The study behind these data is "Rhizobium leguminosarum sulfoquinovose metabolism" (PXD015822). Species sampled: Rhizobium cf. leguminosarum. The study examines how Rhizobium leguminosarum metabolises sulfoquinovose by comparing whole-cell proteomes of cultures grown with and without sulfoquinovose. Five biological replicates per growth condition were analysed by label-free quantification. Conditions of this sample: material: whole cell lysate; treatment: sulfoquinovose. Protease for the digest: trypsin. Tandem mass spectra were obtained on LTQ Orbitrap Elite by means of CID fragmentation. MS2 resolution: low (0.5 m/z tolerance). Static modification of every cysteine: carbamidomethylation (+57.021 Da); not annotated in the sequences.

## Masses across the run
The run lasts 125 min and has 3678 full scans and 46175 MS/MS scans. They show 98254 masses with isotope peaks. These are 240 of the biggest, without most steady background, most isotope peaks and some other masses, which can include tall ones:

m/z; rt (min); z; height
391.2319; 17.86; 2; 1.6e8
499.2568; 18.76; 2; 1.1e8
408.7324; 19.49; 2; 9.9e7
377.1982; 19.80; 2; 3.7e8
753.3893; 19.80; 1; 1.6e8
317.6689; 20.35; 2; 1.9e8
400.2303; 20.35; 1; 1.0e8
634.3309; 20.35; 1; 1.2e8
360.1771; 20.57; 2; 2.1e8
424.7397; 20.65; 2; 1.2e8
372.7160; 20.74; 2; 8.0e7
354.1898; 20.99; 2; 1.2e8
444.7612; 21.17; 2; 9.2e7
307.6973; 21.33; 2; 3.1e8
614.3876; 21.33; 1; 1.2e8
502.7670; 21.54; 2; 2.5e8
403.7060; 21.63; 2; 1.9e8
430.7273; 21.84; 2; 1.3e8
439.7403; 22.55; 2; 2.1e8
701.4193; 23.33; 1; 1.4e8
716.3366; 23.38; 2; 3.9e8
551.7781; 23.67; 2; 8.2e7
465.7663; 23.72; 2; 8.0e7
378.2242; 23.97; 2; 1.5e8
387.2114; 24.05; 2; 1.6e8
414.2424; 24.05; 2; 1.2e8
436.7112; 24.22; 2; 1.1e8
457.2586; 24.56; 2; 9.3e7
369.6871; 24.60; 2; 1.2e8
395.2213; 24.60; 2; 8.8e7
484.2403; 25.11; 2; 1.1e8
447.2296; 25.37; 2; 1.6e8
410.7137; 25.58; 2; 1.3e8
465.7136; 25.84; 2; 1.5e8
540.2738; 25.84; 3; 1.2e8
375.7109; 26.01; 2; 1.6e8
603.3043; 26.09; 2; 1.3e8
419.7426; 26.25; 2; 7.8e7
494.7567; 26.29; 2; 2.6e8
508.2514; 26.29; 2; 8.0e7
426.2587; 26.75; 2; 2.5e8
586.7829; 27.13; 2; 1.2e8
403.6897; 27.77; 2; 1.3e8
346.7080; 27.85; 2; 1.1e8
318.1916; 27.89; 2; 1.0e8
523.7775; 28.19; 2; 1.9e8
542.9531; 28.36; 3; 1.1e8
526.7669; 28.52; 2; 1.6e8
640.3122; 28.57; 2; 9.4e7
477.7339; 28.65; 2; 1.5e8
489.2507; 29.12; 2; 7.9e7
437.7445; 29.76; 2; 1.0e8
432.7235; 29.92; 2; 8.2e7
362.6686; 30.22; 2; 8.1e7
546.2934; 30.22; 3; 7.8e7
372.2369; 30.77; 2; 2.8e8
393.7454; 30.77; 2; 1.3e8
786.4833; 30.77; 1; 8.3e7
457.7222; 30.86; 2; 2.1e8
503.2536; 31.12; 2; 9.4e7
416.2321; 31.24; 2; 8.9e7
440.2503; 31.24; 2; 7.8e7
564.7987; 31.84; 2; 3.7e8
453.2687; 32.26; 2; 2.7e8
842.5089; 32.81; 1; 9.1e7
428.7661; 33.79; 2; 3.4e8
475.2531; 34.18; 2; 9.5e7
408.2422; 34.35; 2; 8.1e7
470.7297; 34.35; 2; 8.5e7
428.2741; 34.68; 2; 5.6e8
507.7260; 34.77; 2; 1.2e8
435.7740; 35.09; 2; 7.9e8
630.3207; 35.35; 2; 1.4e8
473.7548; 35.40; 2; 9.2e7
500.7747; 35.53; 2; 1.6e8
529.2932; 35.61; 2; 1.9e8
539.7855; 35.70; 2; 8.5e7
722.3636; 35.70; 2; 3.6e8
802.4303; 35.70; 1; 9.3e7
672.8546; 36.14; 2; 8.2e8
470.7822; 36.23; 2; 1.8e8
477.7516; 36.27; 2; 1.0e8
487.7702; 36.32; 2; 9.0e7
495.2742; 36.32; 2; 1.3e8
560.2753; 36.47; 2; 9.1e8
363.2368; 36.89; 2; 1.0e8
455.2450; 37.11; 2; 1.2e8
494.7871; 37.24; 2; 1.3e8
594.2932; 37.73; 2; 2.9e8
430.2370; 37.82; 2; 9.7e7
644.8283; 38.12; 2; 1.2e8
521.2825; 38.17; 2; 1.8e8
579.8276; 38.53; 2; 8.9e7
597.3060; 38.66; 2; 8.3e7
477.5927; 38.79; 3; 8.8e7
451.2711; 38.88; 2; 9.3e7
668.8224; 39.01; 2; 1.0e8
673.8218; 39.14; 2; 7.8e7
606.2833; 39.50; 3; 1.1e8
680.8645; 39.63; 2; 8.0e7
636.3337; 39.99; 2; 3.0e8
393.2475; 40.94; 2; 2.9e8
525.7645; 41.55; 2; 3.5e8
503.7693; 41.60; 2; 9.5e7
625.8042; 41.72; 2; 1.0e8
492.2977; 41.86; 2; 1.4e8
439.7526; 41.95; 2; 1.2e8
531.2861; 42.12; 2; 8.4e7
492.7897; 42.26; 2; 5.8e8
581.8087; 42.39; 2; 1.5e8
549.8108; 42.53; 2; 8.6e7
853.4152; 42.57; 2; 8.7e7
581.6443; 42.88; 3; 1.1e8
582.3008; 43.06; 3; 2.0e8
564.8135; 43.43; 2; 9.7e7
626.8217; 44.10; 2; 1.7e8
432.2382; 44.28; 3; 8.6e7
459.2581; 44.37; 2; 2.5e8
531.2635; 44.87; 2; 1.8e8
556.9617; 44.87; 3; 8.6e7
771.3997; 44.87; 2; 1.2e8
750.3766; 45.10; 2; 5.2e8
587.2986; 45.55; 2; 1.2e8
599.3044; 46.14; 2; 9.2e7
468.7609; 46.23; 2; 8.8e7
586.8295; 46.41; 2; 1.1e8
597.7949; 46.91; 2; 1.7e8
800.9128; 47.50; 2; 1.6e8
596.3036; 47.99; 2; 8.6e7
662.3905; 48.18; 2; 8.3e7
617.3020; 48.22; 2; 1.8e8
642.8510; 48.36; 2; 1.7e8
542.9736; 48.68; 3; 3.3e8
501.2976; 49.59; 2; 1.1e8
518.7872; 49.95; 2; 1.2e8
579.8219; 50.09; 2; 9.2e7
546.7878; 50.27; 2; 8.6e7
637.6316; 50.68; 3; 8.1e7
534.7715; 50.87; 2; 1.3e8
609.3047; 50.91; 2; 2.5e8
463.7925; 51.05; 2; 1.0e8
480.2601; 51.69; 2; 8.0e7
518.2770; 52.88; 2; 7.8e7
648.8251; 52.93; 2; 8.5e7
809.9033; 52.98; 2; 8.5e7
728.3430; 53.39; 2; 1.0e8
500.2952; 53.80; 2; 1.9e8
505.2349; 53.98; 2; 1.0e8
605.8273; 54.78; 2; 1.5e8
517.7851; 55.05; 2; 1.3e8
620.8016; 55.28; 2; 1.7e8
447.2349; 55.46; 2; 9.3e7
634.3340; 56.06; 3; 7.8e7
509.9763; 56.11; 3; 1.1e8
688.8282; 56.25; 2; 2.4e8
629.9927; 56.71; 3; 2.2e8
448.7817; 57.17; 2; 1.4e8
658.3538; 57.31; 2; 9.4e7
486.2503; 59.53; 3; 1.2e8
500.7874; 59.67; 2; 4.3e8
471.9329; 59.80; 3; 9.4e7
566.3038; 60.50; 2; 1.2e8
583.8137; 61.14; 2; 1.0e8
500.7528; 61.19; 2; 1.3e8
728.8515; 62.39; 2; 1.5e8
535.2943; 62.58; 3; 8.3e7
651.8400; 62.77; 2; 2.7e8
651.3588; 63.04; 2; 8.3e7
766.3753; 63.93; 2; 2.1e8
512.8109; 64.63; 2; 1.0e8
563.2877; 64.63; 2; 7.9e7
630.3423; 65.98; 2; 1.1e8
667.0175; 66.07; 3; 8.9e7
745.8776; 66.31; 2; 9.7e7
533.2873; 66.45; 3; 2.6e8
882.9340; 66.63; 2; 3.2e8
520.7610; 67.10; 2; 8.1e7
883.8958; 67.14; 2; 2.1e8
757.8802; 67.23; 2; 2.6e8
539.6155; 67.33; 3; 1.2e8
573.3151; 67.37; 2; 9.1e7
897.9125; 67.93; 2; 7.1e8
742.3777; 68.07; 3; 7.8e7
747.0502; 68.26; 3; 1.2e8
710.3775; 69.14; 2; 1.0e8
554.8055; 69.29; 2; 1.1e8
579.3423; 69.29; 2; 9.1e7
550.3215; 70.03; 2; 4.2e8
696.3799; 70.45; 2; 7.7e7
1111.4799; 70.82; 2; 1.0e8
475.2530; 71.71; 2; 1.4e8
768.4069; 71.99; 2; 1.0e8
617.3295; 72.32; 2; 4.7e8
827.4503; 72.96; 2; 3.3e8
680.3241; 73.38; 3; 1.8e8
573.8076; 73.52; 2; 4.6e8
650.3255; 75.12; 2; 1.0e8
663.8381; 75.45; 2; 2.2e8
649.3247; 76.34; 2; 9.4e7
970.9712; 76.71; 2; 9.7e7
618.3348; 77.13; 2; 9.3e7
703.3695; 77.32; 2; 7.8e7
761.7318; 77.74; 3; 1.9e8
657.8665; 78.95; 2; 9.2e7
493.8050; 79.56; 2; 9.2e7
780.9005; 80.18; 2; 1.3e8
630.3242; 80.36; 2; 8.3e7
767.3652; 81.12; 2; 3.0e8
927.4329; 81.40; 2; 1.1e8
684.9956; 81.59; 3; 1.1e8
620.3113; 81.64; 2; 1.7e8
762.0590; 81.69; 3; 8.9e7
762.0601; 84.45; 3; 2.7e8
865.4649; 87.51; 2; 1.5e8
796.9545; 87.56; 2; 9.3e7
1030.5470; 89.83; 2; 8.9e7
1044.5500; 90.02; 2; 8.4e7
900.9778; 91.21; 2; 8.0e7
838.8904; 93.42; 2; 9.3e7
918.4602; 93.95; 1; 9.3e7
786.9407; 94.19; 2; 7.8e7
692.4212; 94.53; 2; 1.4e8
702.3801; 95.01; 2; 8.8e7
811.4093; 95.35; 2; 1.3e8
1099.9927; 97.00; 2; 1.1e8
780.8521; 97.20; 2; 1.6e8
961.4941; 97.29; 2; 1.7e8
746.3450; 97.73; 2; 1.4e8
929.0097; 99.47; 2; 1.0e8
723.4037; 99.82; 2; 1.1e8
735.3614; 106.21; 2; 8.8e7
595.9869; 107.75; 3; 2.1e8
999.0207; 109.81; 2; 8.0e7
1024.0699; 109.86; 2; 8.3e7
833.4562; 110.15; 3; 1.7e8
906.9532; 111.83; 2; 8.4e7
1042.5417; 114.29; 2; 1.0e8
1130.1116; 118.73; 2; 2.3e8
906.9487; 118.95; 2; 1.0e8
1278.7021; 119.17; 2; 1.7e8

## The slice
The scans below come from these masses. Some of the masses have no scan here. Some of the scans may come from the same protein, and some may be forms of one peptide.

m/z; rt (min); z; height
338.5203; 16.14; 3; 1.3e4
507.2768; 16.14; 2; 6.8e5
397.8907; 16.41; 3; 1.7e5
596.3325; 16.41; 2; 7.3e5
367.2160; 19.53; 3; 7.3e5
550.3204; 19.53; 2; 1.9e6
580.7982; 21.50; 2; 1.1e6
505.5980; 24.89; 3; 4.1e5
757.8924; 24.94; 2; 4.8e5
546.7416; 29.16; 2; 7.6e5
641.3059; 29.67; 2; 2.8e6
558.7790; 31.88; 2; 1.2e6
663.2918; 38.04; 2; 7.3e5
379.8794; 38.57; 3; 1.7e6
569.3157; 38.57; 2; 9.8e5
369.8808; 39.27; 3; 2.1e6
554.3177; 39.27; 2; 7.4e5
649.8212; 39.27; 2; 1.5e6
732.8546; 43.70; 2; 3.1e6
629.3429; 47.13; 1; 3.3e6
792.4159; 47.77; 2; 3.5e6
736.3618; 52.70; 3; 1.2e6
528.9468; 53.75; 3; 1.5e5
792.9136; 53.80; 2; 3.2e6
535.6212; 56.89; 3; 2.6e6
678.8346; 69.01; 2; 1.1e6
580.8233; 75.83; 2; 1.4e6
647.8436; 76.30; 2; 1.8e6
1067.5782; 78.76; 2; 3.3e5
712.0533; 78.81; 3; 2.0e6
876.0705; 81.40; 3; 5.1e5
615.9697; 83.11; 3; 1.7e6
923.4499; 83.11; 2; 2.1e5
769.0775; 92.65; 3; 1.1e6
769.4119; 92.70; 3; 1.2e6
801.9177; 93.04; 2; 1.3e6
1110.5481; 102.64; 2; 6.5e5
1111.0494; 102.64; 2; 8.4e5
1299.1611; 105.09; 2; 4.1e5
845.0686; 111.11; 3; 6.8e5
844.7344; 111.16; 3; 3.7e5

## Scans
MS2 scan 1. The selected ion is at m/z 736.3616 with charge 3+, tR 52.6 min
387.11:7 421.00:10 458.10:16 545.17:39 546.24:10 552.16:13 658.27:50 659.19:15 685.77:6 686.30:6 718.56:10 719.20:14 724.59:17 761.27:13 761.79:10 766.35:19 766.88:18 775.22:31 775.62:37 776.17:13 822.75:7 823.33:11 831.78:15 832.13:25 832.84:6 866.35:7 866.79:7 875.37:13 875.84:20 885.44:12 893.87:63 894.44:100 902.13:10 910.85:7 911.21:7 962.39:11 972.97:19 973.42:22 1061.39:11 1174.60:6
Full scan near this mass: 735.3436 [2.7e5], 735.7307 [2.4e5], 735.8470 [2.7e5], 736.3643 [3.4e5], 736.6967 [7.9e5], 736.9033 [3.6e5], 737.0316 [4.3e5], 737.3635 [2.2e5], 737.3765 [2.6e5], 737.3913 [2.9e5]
Identified fragments:
y3 387.11
b4 421.00
y4 458.10
y5 545.17
y5 13C 546.24
b10-NH3++ or b10-H2O++ 552.16
y6 658.27
y6 13C 659.19
y14++ 685.77
b14++ 719.20
b15-H2O++ 766.35
b15++ 775.62
b16-H2O++ 822.75
b16++ 832.13
b17-H2O++ 866.35
b17++ 875.84
y9 885.44
y17++ 894.44
b18-H2O++ 902.13
b18++ 911.21
y19++ 972.97
Hits:
  FDGTPYRPGETTGGIISAPDR - fairly confident
From: Inositol-1-monophosphatase (CUJ84_Chr002423, A0A2K9Z3H7, Rhizobium leguminosarum)

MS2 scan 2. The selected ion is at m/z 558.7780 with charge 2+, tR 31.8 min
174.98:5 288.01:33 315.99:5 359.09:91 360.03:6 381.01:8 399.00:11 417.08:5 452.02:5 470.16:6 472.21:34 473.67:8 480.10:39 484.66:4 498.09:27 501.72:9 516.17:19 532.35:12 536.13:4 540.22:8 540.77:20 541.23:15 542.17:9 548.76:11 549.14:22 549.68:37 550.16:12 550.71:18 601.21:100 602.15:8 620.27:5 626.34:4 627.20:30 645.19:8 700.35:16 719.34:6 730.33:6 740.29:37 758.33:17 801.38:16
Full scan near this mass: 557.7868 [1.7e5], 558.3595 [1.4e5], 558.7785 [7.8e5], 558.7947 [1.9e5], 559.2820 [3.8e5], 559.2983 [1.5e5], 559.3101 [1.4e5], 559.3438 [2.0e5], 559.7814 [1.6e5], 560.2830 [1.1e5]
Identified fragments:
y1 174.98
a3 288.01
b3 315.99
y3 359.09
y3 13C 360.03
b4-H2O 399.00
b4 417.08
y4 472.21
b5-H2O 498.09
b5 516.17
parent-H2O++ 549.68
y5 601.21
y5 13C 602.15
b6-H2O 627.20
b6 645.19
y6 700.35
a7 730.33
b7-H2O 740.29
b7 758.33
y7 801.38
Hits:
  EGETVEIPSR - confident
From: tRNA pseudouridine synthase B (truB, A0A7Y2RA99, Rhizobium laguerreae)

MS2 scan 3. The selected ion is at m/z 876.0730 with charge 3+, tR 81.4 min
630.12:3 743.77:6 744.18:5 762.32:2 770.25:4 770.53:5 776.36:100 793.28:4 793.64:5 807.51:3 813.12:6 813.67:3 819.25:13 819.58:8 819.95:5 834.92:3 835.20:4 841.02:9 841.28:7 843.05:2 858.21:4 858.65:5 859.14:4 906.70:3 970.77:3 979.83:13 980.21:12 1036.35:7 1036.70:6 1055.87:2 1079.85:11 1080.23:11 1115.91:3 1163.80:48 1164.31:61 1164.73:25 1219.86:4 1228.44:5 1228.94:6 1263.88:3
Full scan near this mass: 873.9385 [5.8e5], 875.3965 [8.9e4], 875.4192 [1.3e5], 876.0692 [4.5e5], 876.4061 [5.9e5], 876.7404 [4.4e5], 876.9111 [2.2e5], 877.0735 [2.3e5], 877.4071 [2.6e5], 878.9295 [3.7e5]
Identified fragments:
y6 762.32
y21+++ 776.36
y14++ 793.64
y17++ 979.83
y18++ 1036.70
y19++ 1080.23
y21++ 1164.31
Hits:
  VAEPASLNQMVGGLSWSHMDEPDR - confident
From: Inositol-1-monophosphatase (CUJ84_Chr002423, A0A2K9Z3H7, Rhizobium leguminosarum)

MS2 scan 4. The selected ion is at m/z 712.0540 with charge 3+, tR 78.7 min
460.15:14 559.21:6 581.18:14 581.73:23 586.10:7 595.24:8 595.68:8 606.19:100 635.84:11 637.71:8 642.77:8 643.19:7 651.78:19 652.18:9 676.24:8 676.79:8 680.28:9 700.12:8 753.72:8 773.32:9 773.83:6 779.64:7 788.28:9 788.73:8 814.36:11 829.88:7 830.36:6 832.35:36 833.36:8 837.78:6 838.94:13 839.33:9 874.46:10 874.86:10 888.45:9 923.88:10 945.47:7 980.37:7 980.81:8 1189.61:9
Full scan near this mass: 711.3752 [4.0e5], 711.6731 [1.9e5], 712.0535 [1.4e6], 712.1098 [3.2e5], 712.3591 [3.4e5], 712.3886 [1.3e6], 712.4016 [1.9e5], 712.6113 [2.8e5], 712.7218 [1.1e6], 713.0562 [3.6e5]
Identified fragments:
y4 460.15
y5 559.21
b12++ 595.24
b13-H2O++ 642.77
b13++ 651.78
b14++ 680.28
y14++ 753.72
b16++ 788.28
y8-H2O 814.36
y8 832.35
y8 13C 833.36
b17++ 837.78
y16++ 838.94
y17++ 874.86
b18++ 888.45
b19++ or y18++ 923.88
y9 945.47
b20++ 980.37
b12 1189.61
Hits:
  GETVAGIIHDPVLGDTVTAIR - confident
From: Inositol-1-monophosphatase (CUJ84_Chr002423, A0A2K9Z3H7, Rhizobium leguminosarum)

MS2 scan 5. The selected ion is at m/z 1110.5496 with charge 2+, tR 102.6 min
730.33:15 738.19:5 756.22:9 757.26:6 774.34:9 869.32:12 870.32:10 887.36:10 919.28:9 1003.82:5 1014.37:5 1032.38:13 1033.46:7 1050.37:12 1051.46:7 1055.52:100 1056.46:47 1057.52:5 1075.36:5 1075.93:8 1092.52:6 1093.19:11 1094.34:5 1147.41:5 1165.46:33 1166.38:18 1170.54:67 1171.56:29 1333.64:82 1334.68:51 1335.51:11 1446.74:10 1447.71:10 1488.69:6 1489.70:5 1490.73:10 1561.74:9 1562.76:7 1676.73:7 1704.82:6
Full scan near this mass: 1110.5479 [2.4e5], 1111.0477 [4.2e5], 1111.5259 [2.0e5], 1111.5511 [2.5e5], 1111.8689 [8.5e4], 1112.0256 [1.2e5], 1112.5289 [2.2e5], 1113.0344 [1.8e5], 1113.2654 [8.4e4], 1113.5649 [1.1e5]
Identified fragments:
y6 730.33
b7-H2O 756.22
b7 774.34
b8-H2O 869.32
b8 887.36
b9-H2O 1032.38
b9 1050.37
b9 13C 1051.46
y9 1055.52
y9 13C 1056.46
b10-H2O 1147.41
b10 1165.46
b10 13C 1166.38
y10 1170.54
y10 13C 1171.56
y11 1333.64
y11 13C 1334.68
y12 1446.74
y12 13C 1447.71
b13 1490.73
y13 1561.74
y13 13C 1562.76
b15 1704.82
Hits:
  ITLDTDDIYDPDIDVVELR - confident
From: Phosphate ABC transporter ATP-binding protein (DLJ82_3528, A0A2Z4YKH2, Rhizobium leguminosarum)

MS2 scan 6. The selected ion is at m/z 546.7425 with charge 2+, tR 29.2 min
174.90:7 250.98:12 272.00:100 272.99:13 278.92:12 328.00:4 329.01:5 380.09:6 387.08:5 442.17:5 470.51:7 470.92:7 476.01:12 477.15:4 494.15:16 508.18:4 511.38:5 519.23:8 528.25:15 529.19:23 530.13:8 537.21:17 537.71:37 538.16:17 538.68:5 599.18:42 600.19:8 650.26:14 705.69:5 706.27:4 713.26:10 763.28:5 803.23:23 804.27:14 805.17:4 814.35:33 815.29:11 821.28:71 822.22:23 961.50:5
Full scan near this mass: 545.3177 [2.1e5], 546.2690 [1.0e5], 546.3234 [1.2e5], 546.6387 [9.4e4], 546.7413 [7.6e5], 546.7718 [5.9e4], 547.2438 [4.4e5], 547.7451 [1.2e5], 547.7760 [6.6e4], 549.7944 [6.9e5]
Identified fragments:
a2 250.98
y2 272.00
b2 278.92
b3 380.09
y3 387.08
b4 494.15
parent-H2O++ 537.71
y5 599.18
y5 13C 600.19
b6 706.27
y6 713.26
b7-H2O 803.23
y7 814.35
y7 13C 815.29
b7 821.28
b7 13C 822.22
y8 961.50
Hits:
  MFTNPDDPR - confident
From: Phosphate ABC transporter ATP-binding protein (DLJ82_3528, A0A2Z4YKH2, Rhizobium leguminosarum)

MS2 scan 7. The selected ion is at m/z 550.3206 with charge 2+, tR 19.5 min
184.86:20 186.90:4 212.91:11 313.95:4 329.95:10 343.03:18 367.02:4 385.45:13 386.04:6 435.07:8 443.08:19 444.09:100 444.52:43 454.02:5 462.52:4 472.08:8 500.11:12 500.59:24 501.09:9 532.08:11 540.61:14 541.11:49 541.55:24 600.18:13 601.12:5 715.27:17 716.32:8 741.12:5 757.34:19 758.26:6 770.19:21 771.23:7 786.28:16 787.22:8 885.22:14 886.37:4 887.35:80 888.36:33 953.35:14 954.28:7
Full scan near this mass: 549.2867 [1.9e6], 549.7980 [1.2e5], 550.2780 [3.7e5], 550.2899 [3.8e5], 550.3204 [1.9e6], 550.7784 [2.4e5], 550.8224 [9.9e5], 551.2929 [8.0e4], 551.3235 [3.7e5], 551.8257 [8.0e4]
Identified fragments:
a2 184.86
b2 212.91
b3 313.95
y3 343.03
b4-H2O 367.02
y8-H2O++ 435.07
y8++ 444.09
y4-H2O 454.02
y4 472.08
b5 500.11
y9++ 500.59
parent-H2O++ 541.11
y5 600.18
y5 13C 601.12
y6 715.27
y6 13C 716.32
b7 757.34
b7 13C 758.26
y7 786.28
y7 13C 787.22
y8 887.35
y8 13C 888.36
b9 953.35
b9 13C 954.28
Hits:
  VITADKEPVK - confident
From: Sporulation protein (HLI17_10940, A0A7Y2R3R5, Rhizobium laguerreae)

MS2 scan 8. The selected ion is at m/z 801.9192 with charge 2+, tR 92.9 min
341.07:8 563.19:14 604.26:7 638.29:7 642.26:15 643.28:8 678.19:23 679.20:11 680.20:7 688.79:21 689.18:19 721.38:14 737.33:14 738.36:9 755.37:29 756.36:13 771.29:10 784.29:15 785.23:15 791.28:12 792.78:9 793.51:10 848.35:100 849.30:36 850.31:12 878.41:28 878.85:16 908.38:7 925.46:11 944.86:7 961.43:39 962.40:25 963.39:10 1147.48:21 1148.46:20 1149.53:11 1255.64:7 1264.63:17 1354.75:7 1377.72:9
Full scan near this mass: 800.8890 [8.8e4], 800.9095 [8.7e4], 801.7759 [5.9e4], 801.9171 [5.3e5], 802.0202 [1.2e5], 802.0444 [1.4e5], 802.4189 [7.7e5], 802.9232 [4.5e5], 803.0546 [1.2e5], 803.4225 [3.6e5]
Identified fragments:
y4 563.19
y10++ 638.29
b5 642.26
b5 13C 643.28
y5 678.19
y5 13C 679.20
y11++ 688.79
b6-H2O 737.33
b6 755.37
b6 13C 756.36
y6 791.28
parent-H2O++ 792.78
y7 848.35
y7 13C 849.30
b8-NH3 908.38
b8 925.46
y8 961.43
y8 13C 962.40
y9 1147.48
Hits:
  LITQWIGLDDICR - confident
From: Clp protease family protein (HLI17_10545, A0A7Y2R3L7, Rhizobium laguerreae)

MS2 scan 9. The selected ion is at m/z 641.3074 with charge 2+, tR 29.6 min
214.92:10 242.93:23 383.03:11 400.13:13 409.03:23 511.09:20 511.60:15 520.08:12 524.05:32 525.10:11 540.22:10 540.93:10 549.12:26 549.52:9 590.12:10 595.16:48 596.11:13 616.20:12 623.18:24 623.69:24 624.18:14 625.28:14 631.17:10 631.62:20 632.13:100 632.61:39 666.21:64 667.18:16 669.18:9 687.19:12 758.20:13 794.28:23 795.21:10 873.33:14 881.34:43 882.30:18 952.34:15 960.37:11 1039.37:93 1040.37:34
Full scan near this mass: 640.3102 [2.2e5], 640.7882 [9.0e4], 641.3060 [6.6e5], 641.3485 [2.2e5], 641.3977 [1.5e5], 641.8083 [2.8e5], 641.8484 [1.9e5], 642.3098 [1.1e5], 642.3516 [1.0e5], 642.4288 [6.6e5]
Identified fragments:
b2 242.93
b4-H2O 383.03
y3 409.03
y10++ 520.08
y4 524.05
y4 13C 525.10
y5 595.16
y5 13C 596.11
b6 616.20
parent-H2O++ 632.13
y6 666.21
y6 13C 667.18
b7-H2O 669.18
b7 687.19
b8 758.20
y7 794.28
y7 13C 795.21
b9 873.33
y8 881.34
y8 13C 882.30
y9 952.34
y10 1039.37
y10 13C 1040.37
Hits:
  IESASQAADFSR - confident
From: Sporulation protein (HLI17_10940, A0A7Y2R3R5, Rhizobium laguerreae)

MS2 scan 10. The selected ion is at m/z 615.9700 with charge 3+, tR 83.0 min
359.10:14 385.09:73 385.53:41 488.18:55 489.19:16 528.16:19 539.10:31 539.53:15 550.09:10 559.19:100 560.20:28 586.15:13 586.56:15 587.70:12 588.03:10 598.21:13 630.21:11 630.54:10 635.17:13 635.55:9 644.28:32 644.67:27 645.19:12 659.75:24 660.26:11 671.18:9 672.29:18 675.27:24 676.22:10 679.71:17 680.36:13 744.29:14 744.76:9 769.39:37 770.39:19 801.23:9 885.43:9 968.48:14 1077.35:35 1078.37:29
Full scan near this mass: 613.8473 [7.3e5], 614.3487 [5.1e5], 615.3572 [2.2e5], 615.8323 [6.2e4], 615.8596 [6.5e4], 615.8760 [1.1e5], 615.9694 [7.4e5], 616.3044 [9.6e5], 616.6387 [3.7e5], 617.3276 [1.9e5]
Identified fragments:
y3 359.10
y7++ 385.09
y4 488.18
y4 13C 489.19
b5 528.16
b10++ 539.10
y5 559.19
y5 13C 560.20
y11++ 586.15
b12-H2O++ 635.17
b12++ 644.28
y12++ 659.75
y6 672.29
b6 675.27
b6 13C 676.22
b13++ 679.71
b14++ 744.29
y7 769.39
y7 13C 770.39
b10 1077.35
b10 13C 1078.37
Hits:
  GKNDLFGDDDPLAELAR - confident
From: Sporulation protein (HLI17_10940, A0A7Y2R3R5, Rhizobium laguerreae)

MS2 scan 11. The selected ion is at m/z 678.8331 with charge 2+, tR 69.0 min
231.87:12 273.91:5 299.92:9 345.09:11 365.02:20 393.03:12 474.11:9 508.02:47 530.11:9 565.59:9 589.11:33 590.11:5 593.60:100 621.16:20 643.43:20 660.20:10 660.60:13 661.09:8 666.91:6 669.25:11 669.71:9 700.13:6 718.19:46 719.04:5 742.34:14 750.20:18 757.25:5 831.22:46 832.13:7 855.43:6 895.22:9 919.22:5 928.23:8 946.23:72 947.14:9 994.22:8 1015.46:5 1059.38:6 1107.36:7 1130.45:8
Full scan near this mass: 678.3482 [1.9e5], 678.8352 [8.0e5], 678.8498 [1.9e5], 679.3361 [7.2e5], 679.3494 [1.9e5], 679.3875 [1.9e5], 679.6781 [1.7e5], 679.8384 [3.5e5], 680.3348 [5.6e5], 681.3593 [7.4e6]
Identified fragments:
y2 231.87
y3 345.09
b4-H2O 393.03
y4 474.11
b5-H2O 508.02
y9++ 530.11
y10++ 565.59
y5 589.11
y5 13C 590.11
b6-H2O 621.16
parent-H2O++ 669.71
y6-H2O 700.13
y6 718.19
y6 13C 719.04
b7-H2O 750.20
y7 831.22
y7 13C 832.13
y8-H2O 928.23
y8 946.23
y8 13C 947.14
b9-H2O 994.22
y9 1059.38
b10-H2O 1107.36
y10 1130.45
Hits:
  EPALDLEDELGR - leaning
  EPAIDLEDELGR - doubtful
Leucine and isoleucine cannot be told apart here.
From: Sporulation protein (HLI17_10940, A0A7Y2R3R5, Rhizobium laguerreae)

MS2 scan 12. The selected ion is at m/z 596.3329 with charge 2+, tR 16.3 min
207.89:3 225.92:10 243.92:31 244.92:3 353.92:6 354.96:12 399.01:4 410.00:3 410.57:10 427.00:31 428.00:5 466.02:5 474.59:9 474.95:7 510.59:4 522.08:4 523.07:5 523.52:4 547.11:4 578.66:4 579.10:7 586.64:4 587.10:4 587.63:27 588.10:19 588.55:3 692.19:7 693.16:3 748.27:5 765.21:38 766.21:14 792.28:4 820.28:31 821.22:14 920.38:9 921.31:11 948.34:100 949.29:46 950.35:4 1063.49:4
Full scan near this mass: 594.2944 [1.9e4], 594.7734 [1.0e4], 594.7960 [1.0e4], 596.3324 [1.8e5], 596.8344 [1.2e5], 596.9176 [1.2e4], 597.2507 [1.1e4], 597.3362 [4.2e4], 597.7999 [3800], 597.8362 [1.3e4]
Identified fragments:
y2-H2O 225.92
y2 243.92
y3-NH3 354.96
a4 399.01
b4-NH3 410.00
b8++ 410.57
b4 427.00
b4 13C 428.00
b9++ 474.59
y9++ 510.59
b10++ 523.07
parent-H2O++ 587.10
parent-NH3++ 588.10
b7 692.19
b7 13C 693.16
y7-NH3 748.27
y7 765.21
y7 13C 766.21
a8 792.28
b8 820.28
b8 13C 821.22
a9 920.38
y8 921.31
b9 948.34
b9 13C 949.29
Hits:
  GNVRPPAQQPK - confident
From: Sporulation protein (HLI17_10940, A0A7Y2R3R5, Rhizobium laguerreae)

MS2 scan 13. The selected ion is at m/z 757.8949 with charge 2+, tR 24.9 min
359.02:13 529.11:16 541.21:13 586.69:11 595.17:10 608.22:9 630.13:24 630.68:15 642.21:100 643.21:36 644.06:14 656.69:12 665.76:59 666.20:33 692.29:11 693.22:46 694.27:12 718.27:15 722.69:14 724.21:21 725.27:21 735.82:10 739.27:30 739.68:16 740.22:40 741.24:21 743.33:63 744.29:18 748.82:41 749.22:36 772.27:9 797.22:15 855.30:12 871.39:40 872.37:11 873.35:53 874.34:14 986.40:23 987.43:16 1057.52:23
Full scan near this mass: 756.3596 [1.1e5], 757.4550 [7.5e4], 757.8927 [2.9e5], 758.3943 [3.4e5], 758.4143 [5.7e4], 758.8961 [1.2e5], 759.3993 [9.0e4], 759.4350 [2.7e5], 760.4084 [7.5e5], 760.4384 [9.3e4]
Identified fragments:
y3 359.02
b6 529.11
y11++ 586.69
y12++ 630.13
y6 642.21
y6 13C 643.21
y13++ 665.76
y7-H2O 725.27
y7 743.33
y7 13C 744.29
parent-H2O++ 748.82
b8 772.27
b9-H2O 855.30
y8 871.39
y8 13C 872.37
b9 873.35
b9 13C 874.34
y9 986.40
y9 13C 987.43
y10 1057.52
Hits:
  ALASDADKTPSVSPR - confident
From: Sporulation protein (HLI17_10940, A0A7Y2R3R5, Rhizobium laguerreae)

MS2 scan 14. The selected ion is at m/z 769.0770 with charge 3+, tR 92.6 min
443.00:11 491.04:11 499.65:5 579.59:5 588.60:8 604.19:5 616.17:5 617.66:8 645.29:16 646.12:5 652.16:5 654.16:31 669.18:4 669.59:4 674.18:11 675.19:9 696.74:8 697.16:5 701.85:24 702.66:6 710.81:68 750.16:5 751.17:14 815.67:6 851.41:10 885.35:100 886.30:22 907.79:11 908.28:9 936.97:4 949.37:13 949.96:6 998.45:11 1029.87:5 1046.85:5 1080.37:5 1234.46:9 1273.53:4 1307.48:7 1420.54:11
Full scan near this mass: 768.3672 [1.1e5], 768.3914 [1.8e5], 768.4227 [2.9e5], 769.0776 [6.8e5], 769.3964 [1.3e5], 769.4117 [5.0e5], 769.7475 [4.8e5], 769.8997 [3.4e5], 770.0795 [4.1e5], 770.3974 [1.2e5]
Identified fragments:
y5 491.04
y10++ 499.65
b13-H2O++ 579.59
b13++ 588.60
y6 604.19
b14-H2O++ 645.29
b14++ 654.16
y7 675.19
b15-H2O++ 701.85
b15++ 710.81
b16-H2O++ 750.16
b8 751.17
b17++ 815.67
b18++ 851.41
y9 885.35
y9 13C 886.30
b19++ 907.79
y10 998.45
b22++ 1029.87
b23++ 1080.37
y13 1273.53
b14 1307.48
b15 1420.54
Hits:
  VGHAGTLDPLASGMLPIALGDATK - fairly confident
From: tRNA pseudouridine synthase B (truB, A0A7Y2RA99, Rhizobium laguerreae)

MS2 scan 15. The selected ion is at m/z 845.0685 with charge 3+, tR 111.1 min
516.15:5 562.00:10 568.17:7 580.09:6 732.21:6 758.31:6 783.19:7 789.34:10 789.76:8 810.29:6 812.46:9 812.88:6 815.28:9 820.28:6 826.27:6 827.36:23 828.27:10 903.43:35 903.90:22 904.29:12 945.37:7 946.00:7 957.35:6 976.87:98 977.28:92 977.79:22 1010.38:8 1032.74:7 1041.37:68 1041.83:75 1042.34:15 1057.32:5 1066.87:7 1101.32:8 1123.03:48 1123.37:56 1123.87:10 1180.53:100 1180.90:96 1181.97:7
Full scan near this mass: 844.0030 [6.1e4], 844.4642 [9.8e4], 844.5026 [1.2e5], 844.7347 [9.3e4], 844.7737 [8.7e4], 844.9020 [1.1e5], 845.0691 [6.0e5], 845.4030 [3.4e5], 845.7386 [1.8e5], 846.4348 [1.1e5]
Identified fragments:
y5 568.17
b5 580.09
y13++ 732.21
y14++ 789.34
y7-NH3 827.36
y7-NH3 13C 828.27
y16++ 903.43
y17++ 976.87
y18++ 1041.83
b19++ 1066.87
y19++ 1123.37
y20++ 1180.53
Hits:
  TADYEFDLDAEIASFFEPAKPR with an M+1 precursor - fairly confident
From: Sporulation protein (HLI17_10940, A0A7Y2R3R5, Rhizobium laguerreae)

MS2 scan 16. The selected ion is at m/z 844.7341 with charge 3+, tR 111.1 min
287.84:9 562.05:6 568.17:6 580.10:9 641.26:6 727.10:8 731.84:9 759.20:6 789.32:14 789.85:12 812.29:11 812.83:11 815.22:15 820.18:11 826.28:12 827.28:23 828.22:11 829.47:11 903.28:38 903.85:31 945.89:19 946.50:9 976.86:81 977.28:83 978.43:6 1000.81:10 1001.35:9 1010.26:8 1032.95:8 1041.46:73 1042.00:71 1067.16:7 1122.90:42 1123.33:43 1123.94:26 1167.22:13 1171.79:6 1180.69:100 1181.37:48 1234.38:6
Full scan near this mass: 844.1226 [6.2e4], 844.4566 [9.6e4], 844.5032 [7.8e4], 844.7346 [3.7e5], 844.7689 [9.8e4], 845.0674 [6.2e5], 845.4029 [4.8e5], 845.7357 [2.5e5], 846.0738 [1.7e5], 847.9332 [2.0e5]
Identified fragments:
y5 568.17
b5 580.10
b6 727.10
y13++ 731.84
y14++ 789.32
y16++ 903.28
y17++ 977.28
y18++ 1041.46
b19++ 1067.16
y19++ 1123.33
y20-H2O++ 1171.79
y20++ 1180.69
Hits:
  TADYEFDLDAEIASFFEPAKPR - fairly confident
From: Sporulation protein (HLI17_10940, A0A7Y2R3R5, Rhizobium laguerreae)

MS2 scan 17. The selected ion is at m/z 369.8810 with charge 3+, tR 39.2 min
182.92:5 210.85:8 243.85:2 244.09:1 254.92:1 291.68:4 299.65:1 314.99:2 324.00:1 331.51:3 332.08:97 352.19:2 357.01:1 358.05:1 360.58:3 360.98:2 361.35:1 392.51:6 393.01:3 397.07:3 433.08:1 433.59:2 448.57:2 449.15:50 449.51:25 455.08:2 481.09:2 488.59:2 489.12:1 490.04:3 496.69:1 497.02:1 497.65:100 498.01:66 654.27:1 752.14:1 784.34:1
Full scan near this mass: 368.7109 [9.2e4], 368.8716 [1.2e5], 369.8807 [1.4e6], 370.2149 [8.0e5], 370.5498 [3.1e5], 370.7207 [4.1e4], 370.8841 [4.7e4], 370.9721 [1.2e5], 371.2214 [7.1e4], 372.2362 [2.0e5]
Identified fragments:
a2 182.92
b2 210.85
y3 314.99
y9+++ 332.08
y7++ 392.51
b7++ 397.07
y8++ 449.15
y9++ 497.65
Hits:
  LPLANFHAPK - confident
From: Sporulation protein (HLI17_10940, A0A7Y2R3R5, Rhizobium laguerreae)

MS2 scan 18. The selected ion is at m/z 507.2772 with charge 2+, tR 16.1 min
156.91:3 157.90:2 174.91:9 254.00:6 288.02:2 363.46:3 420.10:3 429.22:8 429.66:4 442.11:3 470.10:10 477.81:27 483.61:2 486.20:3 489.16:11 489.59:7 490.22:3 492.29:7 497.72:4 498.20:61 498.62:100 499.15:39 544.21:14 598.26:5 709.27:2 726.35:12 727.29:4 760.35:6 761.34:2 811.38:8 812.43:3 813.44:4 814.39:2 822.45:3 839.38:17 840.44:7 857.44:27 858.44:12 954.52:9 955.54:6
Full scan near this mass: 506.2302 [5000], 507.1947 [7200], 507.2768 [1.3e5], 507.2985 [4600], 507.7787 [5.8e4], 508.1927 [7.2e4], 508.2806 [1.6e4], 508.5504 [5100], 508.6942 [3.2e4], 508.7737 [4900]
Identified fragments:
y1 174.91
b2 254.00
y2 288.02
y7++ 429.22
b4 470.10
parent-H2O++ 498.62
y4 544.21
b5 598.26
b6-NH3 709.27
b6 726.35
b6 13C 727.29
y6 760.35
y6 13C 761.34
a7 811.38
b7-NH3 822.45
b7 839.38
y7 857.44
y7 13C 858.44
Hits:
  RPSEQQIR - confident
From: tRNA pseudouridine synthase B (truB, A0A7Y2RA99, Rhizobium laguerreae)

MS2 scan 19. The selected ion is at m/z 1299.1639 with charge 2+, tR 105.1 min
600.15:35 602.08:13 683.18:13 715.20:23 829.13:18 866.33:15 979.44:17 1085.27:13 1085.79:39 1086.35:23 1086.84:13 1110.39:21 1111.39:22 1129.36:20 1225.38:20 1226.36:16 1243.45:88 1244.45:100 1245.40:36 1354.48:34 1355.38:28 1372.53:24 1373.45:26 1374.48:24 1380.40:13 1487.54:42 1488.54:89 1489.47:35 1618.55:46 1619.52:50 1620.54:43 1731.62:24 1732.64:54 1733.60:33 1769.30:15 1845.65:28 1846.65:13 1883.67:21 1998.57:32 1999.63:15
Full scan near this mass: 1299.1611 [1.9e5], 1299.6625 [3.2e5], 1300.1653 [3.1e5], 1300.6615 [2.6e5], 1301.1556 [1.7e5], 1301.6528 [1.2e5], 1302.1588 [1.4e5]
Identified fragments:
y6 600.15
y7 715.20
b9 866.33
b10 979.44
y20++ 1085.79
b11 1110.39
y11-NH3 or y21++ 1129.36
b12 1225.38
b12 13C 1226.36
y12 1243.45
b13 1354.48
b13 13C 1355.38
y13 1372.53
y13 13C 1373.45
y14 1487.54
y15 1618.55
y15 13C 1619.52
y16 1731.62
Hits:
  AVAVSPEVILMDEPCSALDPIATAK - fairly confident
From: Phosphate ABC transporter ATP-binding protein (DLJ82_3528, A0A2Z4YKH2, Rhizobium leguminosarum)

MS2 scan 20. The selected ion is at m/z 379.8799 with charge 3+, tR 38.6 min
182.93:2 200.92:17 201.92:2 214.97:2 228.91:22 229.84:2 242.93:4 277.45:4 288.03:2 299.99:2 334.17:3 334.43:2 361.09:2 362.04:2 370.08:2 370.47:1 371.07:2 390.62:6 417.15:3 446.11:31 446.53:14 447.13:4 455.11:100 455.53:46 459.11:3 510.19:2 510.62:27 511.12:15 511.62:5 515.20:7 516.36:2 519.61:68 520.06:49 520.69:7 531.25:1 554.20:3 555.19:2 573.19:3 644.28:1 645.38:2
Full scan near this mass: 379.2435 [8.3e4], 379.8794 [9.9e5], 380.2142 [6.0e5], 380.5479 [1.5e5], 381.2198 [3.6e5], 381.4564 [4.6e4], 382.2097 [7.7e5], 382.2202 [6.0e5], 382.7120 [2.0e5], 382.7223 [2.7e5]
Identified fragments:
a2 200.92
b2 228.91
y4++ 277.45
y2 288.03
y5++ 334.17
y6++ 390.62
y3 417.15
y7-H2O++ or y7-NH3++ 446.53
y7++ 455.11
y8-H2O++ 510.62
y8++ 519.61
y4 554.20
y4 13C 555.19
Hits:
  VEELIHELR - confident
From: Phosphate ABC transporter ATP-binding protein (DLJ82_3528, A0A2Z4YKH2, Rhizobium leguminosarum)

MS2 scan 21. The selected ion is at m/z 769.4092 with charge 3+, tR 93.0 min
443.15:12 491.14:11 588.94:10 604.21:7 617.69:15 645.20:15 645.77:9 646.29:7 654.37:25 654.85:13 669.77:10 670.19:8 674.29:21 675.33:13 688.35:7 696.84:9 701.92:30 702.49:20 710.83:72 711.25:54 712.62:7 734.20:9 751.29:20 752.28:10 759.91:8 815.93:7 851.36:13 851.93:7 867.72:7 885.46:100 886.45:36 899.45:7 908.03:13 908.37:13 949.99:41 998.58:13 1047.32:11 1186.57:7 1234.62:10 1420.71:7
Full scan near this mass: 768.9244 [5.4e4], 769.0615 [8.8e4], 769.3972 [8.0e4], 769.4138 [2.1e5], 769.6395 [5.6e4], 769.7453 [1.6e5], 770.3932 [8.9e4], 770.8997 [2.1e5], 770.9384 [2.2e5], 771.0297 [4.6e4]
Identified fragments:
y9++ 443.15
y5 491.14
b13++ 588.94
y6 604.21
b14-H2O++ 645.20
b14++ 654.37
y7 675.33
b15-H2O++ 701.92
b15++ 710.83
b8 751.29
b8 13C 752.28
b17++ 815.93
b18++ 851.36
y9 885.46
y9 13C 886.45
b19++ 908.03
y10 998.58
y12 1186.57
b15 1420.71
Hits:
  VGHAGTLDPLASGMLPIALGDATK with an M+1 precursor - fairly confident
From: tRNA pseudouridine synthase B (truB, A0A7Y2RA99, Rhizobium laguerreae)

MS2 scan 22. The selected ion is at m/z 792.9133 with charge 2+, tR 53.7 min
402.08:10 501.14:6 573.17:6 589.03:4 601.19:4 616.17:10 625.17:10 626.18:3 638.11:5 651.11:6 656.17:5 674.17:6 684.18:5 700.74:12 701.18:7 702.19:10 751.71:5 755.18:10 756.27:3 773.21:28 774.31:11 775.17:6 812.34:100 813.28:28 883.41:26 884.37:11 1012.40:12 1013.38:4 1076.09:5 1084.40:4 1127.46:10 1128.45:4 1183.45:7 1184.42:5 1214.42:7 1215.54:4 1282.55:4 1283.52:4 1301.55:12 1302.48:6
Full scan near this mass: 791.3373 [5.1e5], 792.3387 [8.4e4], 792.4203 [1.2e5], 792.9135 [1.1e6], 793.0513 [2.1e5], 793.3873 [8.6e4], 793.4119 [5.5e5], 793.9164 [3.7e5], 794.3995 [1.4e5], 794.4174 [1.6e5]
Identified fragments:
y3 402.08
y4 501.14
b6 573.17
y5 616.17
y12++ 651.11
a7 674.17
b7-H2O 684.18
y13++ 700.74
b7 702.19
b8-H2O 755.18
b8-H2O 13C 756.27
b8 773.21
b8 13C 774.31
y7 812.34
y7 13C 813.28
y8 883.41
y8 13C 884.37
y9 1012.40
y9 13C 1013.38
b11 1084.40
y10 1127.46
y10 13C 1128.45
b12 1183.45
b12 13C 1184.42
y11 1214.42
y11 13C 1215.54
b13 1282.55
y12 1301.55
y12 13C 1302.48
Hits:
  ALVSSDEAPVDVVQR - confident
From: Sporulation protein (HLI17_10940, A0A7Y2R3R5, Rhizobium laguerreae)

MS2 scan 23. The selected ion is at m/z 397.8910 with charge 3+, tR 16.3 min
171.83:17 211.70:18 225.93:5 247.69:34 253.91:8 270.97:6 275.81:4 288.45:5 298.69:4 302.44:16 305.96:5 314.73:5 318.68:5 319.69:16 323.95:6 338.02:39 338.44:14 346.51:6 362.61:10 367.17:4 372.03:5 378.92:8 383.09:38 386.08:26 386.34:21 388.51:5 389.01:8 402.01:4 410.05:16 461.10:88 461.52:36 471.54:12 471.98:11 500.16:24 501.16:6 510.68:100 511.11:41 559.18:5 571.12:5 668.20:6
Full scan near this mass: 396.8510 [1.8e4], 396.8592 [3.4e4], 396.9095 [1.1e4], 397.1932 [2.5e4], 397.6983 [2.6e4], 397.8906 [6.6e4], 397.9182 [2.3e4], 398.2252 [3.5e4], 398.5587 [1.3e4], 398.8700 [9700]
Identified fragments:
b2 171.83
b5-H2O++ or b3-NH3 253.91
b6-H2O++ or y8-NH3+++ 302.44
y7++ 383.09
y8++ 461.10
y4 500.16
y4 13C 501.16
y9++ 510.68
Hits:
  GNVRPPAQQPK - confident
From: Sporulation protein (HLI17_10940, A0A7Y2R3R5, Rhizobium laguerreae)

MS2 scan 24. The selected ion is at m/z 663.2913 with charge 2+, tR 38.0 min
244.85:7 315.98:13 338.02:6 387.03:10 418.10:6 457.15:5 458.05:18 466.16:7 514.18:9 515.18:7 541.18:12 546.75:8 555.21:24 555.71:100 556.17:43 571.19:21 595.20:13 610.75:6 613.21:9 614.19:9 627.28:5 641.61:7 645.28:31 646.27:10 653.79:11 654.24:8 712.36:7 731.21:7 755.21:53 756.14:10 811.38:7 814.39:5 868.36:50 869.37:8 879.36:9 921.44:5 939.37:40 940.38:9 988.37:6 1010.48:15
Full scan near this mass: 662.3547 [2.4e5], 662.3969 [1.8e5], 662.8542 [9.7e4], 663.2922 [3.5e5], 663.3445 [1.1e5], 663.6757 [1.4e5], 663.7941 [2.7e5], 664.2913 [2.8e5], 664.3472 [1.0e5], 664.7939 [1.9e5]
Identified fragments:
b3 315.98
y2 338.02
b4 387.03
b5 458.05
y3 466.16
y9++ 541.18
b6 571.19
y4 595.20
parent-H2O++ 654.24
b7 731.21
y5 755.21
y5 13C 756.14
y6 868.36
y6 13C 869.37
y7-H2O 921.44
y7 939.37
y7 13C 940.38
b9 988.37
y8 1010.48
Hits:
  DEAAALCEQYR - confident
From: Sporulation protein (HLI17_10940, A0A7Y2R3R5, Rhizobium laguerreae)

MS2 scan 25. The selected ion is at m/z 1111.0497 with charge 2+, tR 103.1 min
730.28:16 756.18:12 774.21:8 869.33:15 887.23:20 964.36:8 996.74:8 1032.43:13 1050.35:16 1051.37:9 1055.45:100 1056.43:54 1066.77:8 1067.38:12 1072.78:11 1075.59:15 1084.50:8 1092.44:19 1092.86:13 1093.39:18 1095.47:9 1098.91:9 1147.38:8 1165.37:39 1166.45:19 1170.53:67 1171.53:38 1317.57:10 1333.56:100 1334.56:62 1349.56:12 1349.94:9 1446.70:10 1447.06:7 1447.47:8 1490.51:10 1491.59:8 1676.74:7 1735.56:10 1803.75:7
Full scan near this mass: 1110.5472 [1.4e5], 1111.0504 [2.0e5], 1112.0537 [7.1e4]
Identified fragments:
y6 730.28
b7-H2O 756.18
b7 774.21
b8-H2O 869.33
b8 887.23
b9-H2O 1032.43
b9 1050.35
b9 13C 1051.37
y9 1055.45
y9 13C 1056.43
b10-H2O 1147.38
b10 1165.37
b10 13C 1166.45
y10 1170.53
y10 13C 1171.53
y11 1333.56
y11 13C 1334.56
y12 1446.70
b13 1490.51
b13 13C 1491.59
b16 1803.75
Hits:
  ITLDTDDIYDPDIDVVELR with an M+1 precursor - fairly confident
From: Phosphate ABC transporter ATP-binding protein (DLJ82_3528, A0A2Z4YKH2, Rhizobium leguminosarum)

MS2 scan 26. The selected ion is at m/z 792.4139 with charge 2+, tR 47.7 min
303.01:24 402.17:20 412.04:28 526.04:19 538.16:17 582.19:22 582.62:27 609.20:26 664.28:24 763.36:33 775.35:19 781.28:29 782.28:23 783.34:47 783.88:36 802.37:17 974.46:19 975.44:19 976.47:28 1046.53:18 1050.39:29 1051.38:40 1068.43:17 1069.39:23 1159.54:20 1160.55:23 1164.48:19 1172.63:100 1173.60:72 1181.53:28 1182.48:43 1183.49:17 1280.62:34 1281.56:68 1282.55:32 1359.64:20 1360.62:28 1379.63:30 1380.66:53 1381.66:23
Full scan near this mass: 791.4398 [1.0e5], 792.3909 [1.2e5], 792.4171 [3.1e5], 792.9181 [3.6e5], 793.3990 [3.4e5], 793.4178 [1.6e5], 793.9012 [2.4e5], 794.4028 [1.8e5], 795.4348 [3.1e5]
Identified fragments:
b4 412.04
y10++ 538.16
y6 664.28
y7 763.36
parent-H2O++ 783.34
y9 976.47
y11 1172.63
y11 13C 1173.60
Hits:
  PADQPVNVVSTVTEK - leaning
From: Sporulation protein (HLI17_10940, A0A7Y2R3R5, Rhizobium laguerreae), if the peptide is right

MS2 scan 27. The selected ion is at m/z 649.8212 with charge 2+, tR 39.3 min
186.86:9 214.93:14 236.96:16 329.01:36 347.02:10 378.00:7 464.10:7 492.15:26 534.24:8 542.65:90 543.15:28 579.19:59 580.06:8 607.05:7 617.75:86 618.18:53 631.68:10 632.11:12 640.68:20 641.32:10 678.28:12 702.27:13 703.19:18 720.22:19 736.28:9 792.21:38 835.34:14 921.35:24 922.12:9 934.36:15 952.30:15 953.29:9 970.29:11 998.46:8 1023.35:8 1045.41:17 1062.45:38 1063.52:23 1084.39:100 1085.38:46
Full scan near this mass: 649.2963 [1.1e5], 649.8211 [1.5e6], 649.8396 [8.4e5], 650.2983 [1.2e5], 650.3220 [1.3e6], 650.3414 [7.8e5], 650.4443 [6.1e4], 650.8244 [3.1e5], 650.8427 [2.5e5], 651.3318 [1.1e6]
Identified fragments:
b2 214.93
y3 329.01
b3 378.00
y4 492.15
y9++ 542.65
y5 579.19
y5 13C 580.06
parent-H2O++ 640.68
y6 678.28
b6-H2O 702.27
b6-NH3 703.19
b6 720.22
y7 792.21
y8 921.35
b8-H2O 952.30
b8 970.29
y9 1084.39
y9 13C 1085.38
Hits:
  TIYENVSYGPR - confident
From: Phosphate ABC transporter ATP-binding protein (DLJ82_3528, A0A2Z4YKH2, Rhizobium leguminosarum)

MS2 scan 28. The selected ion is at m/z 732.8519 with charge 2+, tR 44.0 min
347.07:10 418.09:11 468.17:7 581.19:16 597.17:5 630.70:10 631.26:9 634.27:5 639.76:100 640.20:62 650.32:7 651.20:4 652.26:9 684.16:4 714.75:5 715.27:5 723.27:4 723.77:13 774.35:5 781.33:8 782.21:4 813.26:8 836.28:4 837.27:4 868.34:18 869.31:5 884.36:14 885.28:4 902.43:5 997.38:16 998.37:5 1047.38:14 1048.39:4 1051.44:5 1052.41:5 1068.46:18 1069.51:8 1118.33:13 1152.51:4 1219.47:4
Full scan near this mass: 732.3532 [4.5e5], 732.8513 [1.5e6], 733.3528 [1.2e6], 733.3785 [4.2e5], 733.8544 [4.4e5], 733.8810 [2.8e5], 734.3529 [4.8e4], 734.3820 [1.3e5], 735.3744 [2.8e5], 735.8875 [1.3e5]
Identified fragments:
y3 347.07
y4 418.09
b5 468.17
y5 581.19
b6 597.17
y12-H2O++ 630.70
y6-H2O 634.27
y12++ 639.76
y6 652.26
b7 684.16
parent-H2O++ 723.77
y7 781.33
y7 13C 782.21
b8 813.26
y8 868.34
y8 13C 869.31
b9 884.36
b9 13C 885.28
y9 997.38
y9 13C 998.37
b10 1047.38
b10 13C 1048.39
y10-NH3 1051.44
y10 1068.46
y10 13C 1069.51
b11 1118.33
b12 1219.47
Hits:
  DAPIAESEAYATAR - confident
From: tRNA pseudouridine synthase B (truB, A0A7Y2RA99, Rhizobium laguerreae)

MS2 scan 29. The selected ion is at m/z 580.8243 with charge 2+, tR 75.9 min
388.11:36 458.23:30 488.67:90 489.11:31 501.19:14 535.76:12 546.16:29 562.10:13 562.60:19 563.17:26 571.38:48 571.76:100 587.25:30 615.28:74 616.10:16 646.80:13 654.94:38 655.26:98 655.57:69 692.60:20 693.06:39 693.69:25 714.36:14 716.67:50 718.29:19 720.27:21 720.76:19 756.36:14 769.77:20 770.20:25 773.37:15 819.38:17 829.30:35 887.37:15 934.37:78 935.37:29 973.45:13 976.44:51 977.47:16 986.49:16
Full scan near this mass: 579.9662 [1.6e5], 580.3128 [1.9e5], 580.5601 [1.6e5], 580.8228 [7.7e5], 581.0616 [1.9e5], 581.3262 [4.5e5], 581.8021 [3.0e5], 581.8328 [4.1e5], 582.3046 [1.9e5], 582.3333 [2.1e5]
Identified fragments:
y3 388.11
y8++ 488.67
y4 501.19
b5 546.16
parent-H2O++ 571.76
y5 615.28
y5 13C 616.10
y6 714.36
b7-NH3 756.36
b7 773.37
y7 829.30
b8 887.37
y8 976.44
y8 13C 977.47
b9 986.49
Hits:
  ALFDVNLNVR - confident
From: Phosphate ABC transporter ATP-binding protein (DLJ82_3528, A0A2Z4YKH2, Rhizobium leguminosarum)

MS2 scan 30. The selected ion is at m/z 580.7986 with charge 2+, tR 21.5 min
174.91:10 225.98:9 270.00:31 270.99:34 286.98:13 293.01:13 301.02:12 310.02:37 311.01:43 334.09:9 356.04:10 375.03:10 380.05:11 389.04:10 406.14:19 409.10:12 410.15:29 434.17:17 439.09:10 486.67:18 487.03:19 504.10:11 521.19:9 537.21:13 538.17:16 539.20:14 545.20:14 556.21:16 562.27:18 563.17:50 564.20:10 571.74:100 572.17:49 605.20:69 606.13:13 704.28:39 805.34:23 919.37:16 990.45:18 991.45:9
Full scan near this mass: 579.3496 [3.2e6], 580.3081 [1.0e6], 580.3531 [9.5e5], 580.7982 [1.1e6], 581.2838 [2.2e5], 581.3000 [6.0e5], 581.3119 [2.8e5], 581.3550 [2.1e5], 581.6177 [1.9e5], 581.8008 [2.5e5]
Identified fragments:
y1 174.91
y2-NH3 286.98
b4 356.04
y3 375.03
b5-H2O 439.09
y4 504.10
b6-H2O 538.17
b6 556.21
parent-H2O++ 571.74
y5 605.20
y5 13C 606.13
y6 704.28
y7 805.34
y8 919.37
y9 990.45
y9 13C 991.45
Hits:
  VAANTVTEAER - confident
From: Sporulation protein (HLI17_10940, A0A7Y2R3R5, Rhizobium laguerreae)

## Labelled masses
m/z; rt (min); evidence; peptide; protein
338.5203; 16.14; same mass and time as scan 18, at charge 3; RPSEQQIR; truB
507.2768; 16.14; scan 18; RPSEQQIR; truB
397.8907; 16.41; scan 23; GNVRPPAQQPK; Sporulation protein (A0A7Y2R3R5)
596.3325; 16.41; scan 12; GNVRPPAQQPK; Sporulation protein (A0A7Y2R3R5)
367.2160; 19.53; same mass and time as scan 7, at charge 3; VITADKEPVK; Sporulation protein (A0A7Y2R3R5)
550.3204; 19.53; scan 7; VITADKEPVK; Sporulation protein (A0A7Y2R3R5)
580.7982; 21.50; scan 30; VAANTVTEAER; Sporulation protein (A0A7Y2R3R5)
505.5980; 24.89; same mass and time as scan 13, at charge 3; ALASDADKTPSVSPR; Sporulation protein (A0A7Y2R3R5)
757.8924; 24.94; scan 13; ALASDADKTPSVSPR; Sporulation protein (A0A7Y2R3R5)
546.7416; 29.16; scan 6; MFTNPDDPR; Phosphate ABC transporter ATP-binding protein (A0A2Z4YKH2)
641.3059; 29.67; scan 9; IESASQAADFSR; Sporulation protein (A0A7Y2R3R5)
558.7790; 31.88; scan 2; EGETVEIPSR; truB
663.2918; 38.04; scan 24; DEAAALCEQYR; Sporulation protein (A0A7Y2R3R5)
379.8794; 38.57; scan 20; VEELIHELR; Phosphate ABC transporter ATP-binding protein (A0A2Z4YKH2)
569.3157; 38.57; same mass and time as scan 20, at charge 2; VEELIHELR; Phosphate ABC transporter ATP-binding protein (A0A2Z4YKH2)
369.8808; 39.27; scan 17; LPLANFHAPK; Sporulation protein (A0A7Y2R3R5)
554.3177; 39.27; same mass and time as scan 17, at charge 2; LPLANFHAPK; Sporulation protein (A0A7Y2R3R5)
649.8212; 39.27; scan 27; TIYENVSYGPR; Phosphate ABC transporter ATP-binding protein (A0A2Z4YKH2)
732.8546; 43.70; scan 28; DAPIAESEAYATAR; truB
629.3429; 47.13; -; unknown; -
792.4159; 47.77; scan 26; PADQPVNVVSTVTEK (uncertain); Sporulation protein (A0A7Y2R3R5), if the peptide is right
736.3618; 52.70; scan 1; FDGTPYRPGETTGGIISAPDR; Inositol-1-monophosphatase (A0A2K9Z3H7)
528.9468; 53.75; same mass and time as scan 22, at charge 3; ALVSSDEAPVDVVQR; Sporulation protein (A0A7Y2R3R5)
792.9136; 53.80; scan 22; ALVSSDEAPVDVVQR; Sporulation protein (A0A7Y2R3R5)
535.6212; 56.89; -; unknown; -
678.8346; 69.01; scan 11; EPALDLEDELGR (I or L uncertain); Sporulation protein (A0A7Y2R3R5)
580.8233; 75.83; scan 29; ALFDVNLNVR; Phosphate ABC transporter ATP-binding protein (A0A2Z4YKH2)
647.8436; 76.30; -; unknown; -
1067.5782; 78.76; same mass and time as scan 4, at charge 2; GETVAGIIHDPVLGDTVTAIR; Inositol-1-monophosphatase (A0A2K9Z3H7)
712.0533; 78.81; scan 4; GETVAGIIHDPVLGDTVTAIR; Inositol-1-monophosphatase (A0A2K9Z3H7)
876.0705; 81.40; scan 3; VAEPASLNQMVGGLSWSHMDEPDR; Inositol-1-monophosphatase (A0A2K9Z3H7)
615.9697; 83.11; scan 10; GKNDLFGDDDPLAELAR; Sporulation protein (A0A7Y2R3R5)
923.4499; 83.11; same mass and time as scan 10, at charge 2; GKNDLFGDDDPLAELAR; Sporulation protein (A0A7Y2R3R5)
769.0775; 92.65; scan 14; VGHAGTLDPLASGMLPIALGDATK; truB
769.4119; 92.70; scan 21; VGHAGTLDPLASGMLPIALGDATK with an M+1 precursor; truB
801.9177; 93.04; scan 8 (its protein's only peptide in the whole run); LITQWIGLDDICR; Clp protease family protein (A0A7Y2R3L7) (rests on one peptide)
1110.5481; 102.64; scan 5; ITLDTDDIYDPDIDVVELR; Phosphate ABC transporter ATP-binding protein (A0A2Z4YKH2)
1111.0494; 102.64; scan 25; ITLDTDDIYDPDIDVVELR with an M+1 precursor; Phosphate ABC transporter ATP-binding protein (A0A2Z4YKH2)
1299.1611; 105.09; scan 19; AVAVSPEVILMDEPCSALDPIATAK; Phosphate ABC transporter ATP-binding protein (A0A2Z4YKH2)
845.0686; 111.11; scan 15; TADYEFDLDAEIASFFEPAKPR with an M+1 precursor; Sporulation protein (A0A7Y2R3R5)
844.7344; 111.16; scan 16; TADYEFDLDAEIASFFEPAKPR; Sporulation protein (A0A7Y2R3R5)

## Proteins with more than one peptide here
- Scans 1, 3 and 4: 3 peptides of Inositol-1-monophosphatase (CUJ84_Chr002423, A0A2K9Z3H7, Rhizobium leguminosarum). These scans cover residues 126-146, 164-187 and 248-268 of its 281 residues.
- Scans 2, 14, 18, 21 and 28: 4 peptides of tRNA pseudouridine synthase B (truB, A0A7Y2RA99, Rhizobium laguerreae). These scans cover residues 42-65, 103-110, 143-152 and 276-289 of its 310 residues.
- Scans 5, 6, 19, 20, 25, 27 and 29: 6 peptides of Phosphate ABC transporter ATP-binding protein (DLJ82_3528, A0A2Z4YKH2, Rhizobium leguminosarum). These scans cover residues 38-47, 85-103, 119-129, 181-214 and 253-261 of its 271 residues.
- Scans 7, 9, 10, 11, 12, 13, 15, 16, 17, 22, 23, 24 and 30: 11 peptides of Sporulation protein (HLI17_10940, A0A7Y2R3R5, Rhizobium laguerreae). These scans cover residues 12-28, 36-46, 48-59, 180-189, 559-580, 634-645, 689-698, 731-745, 788-802, 961-971 and 1051-1061 of its 1071 residues. Scan 26 may belong here too.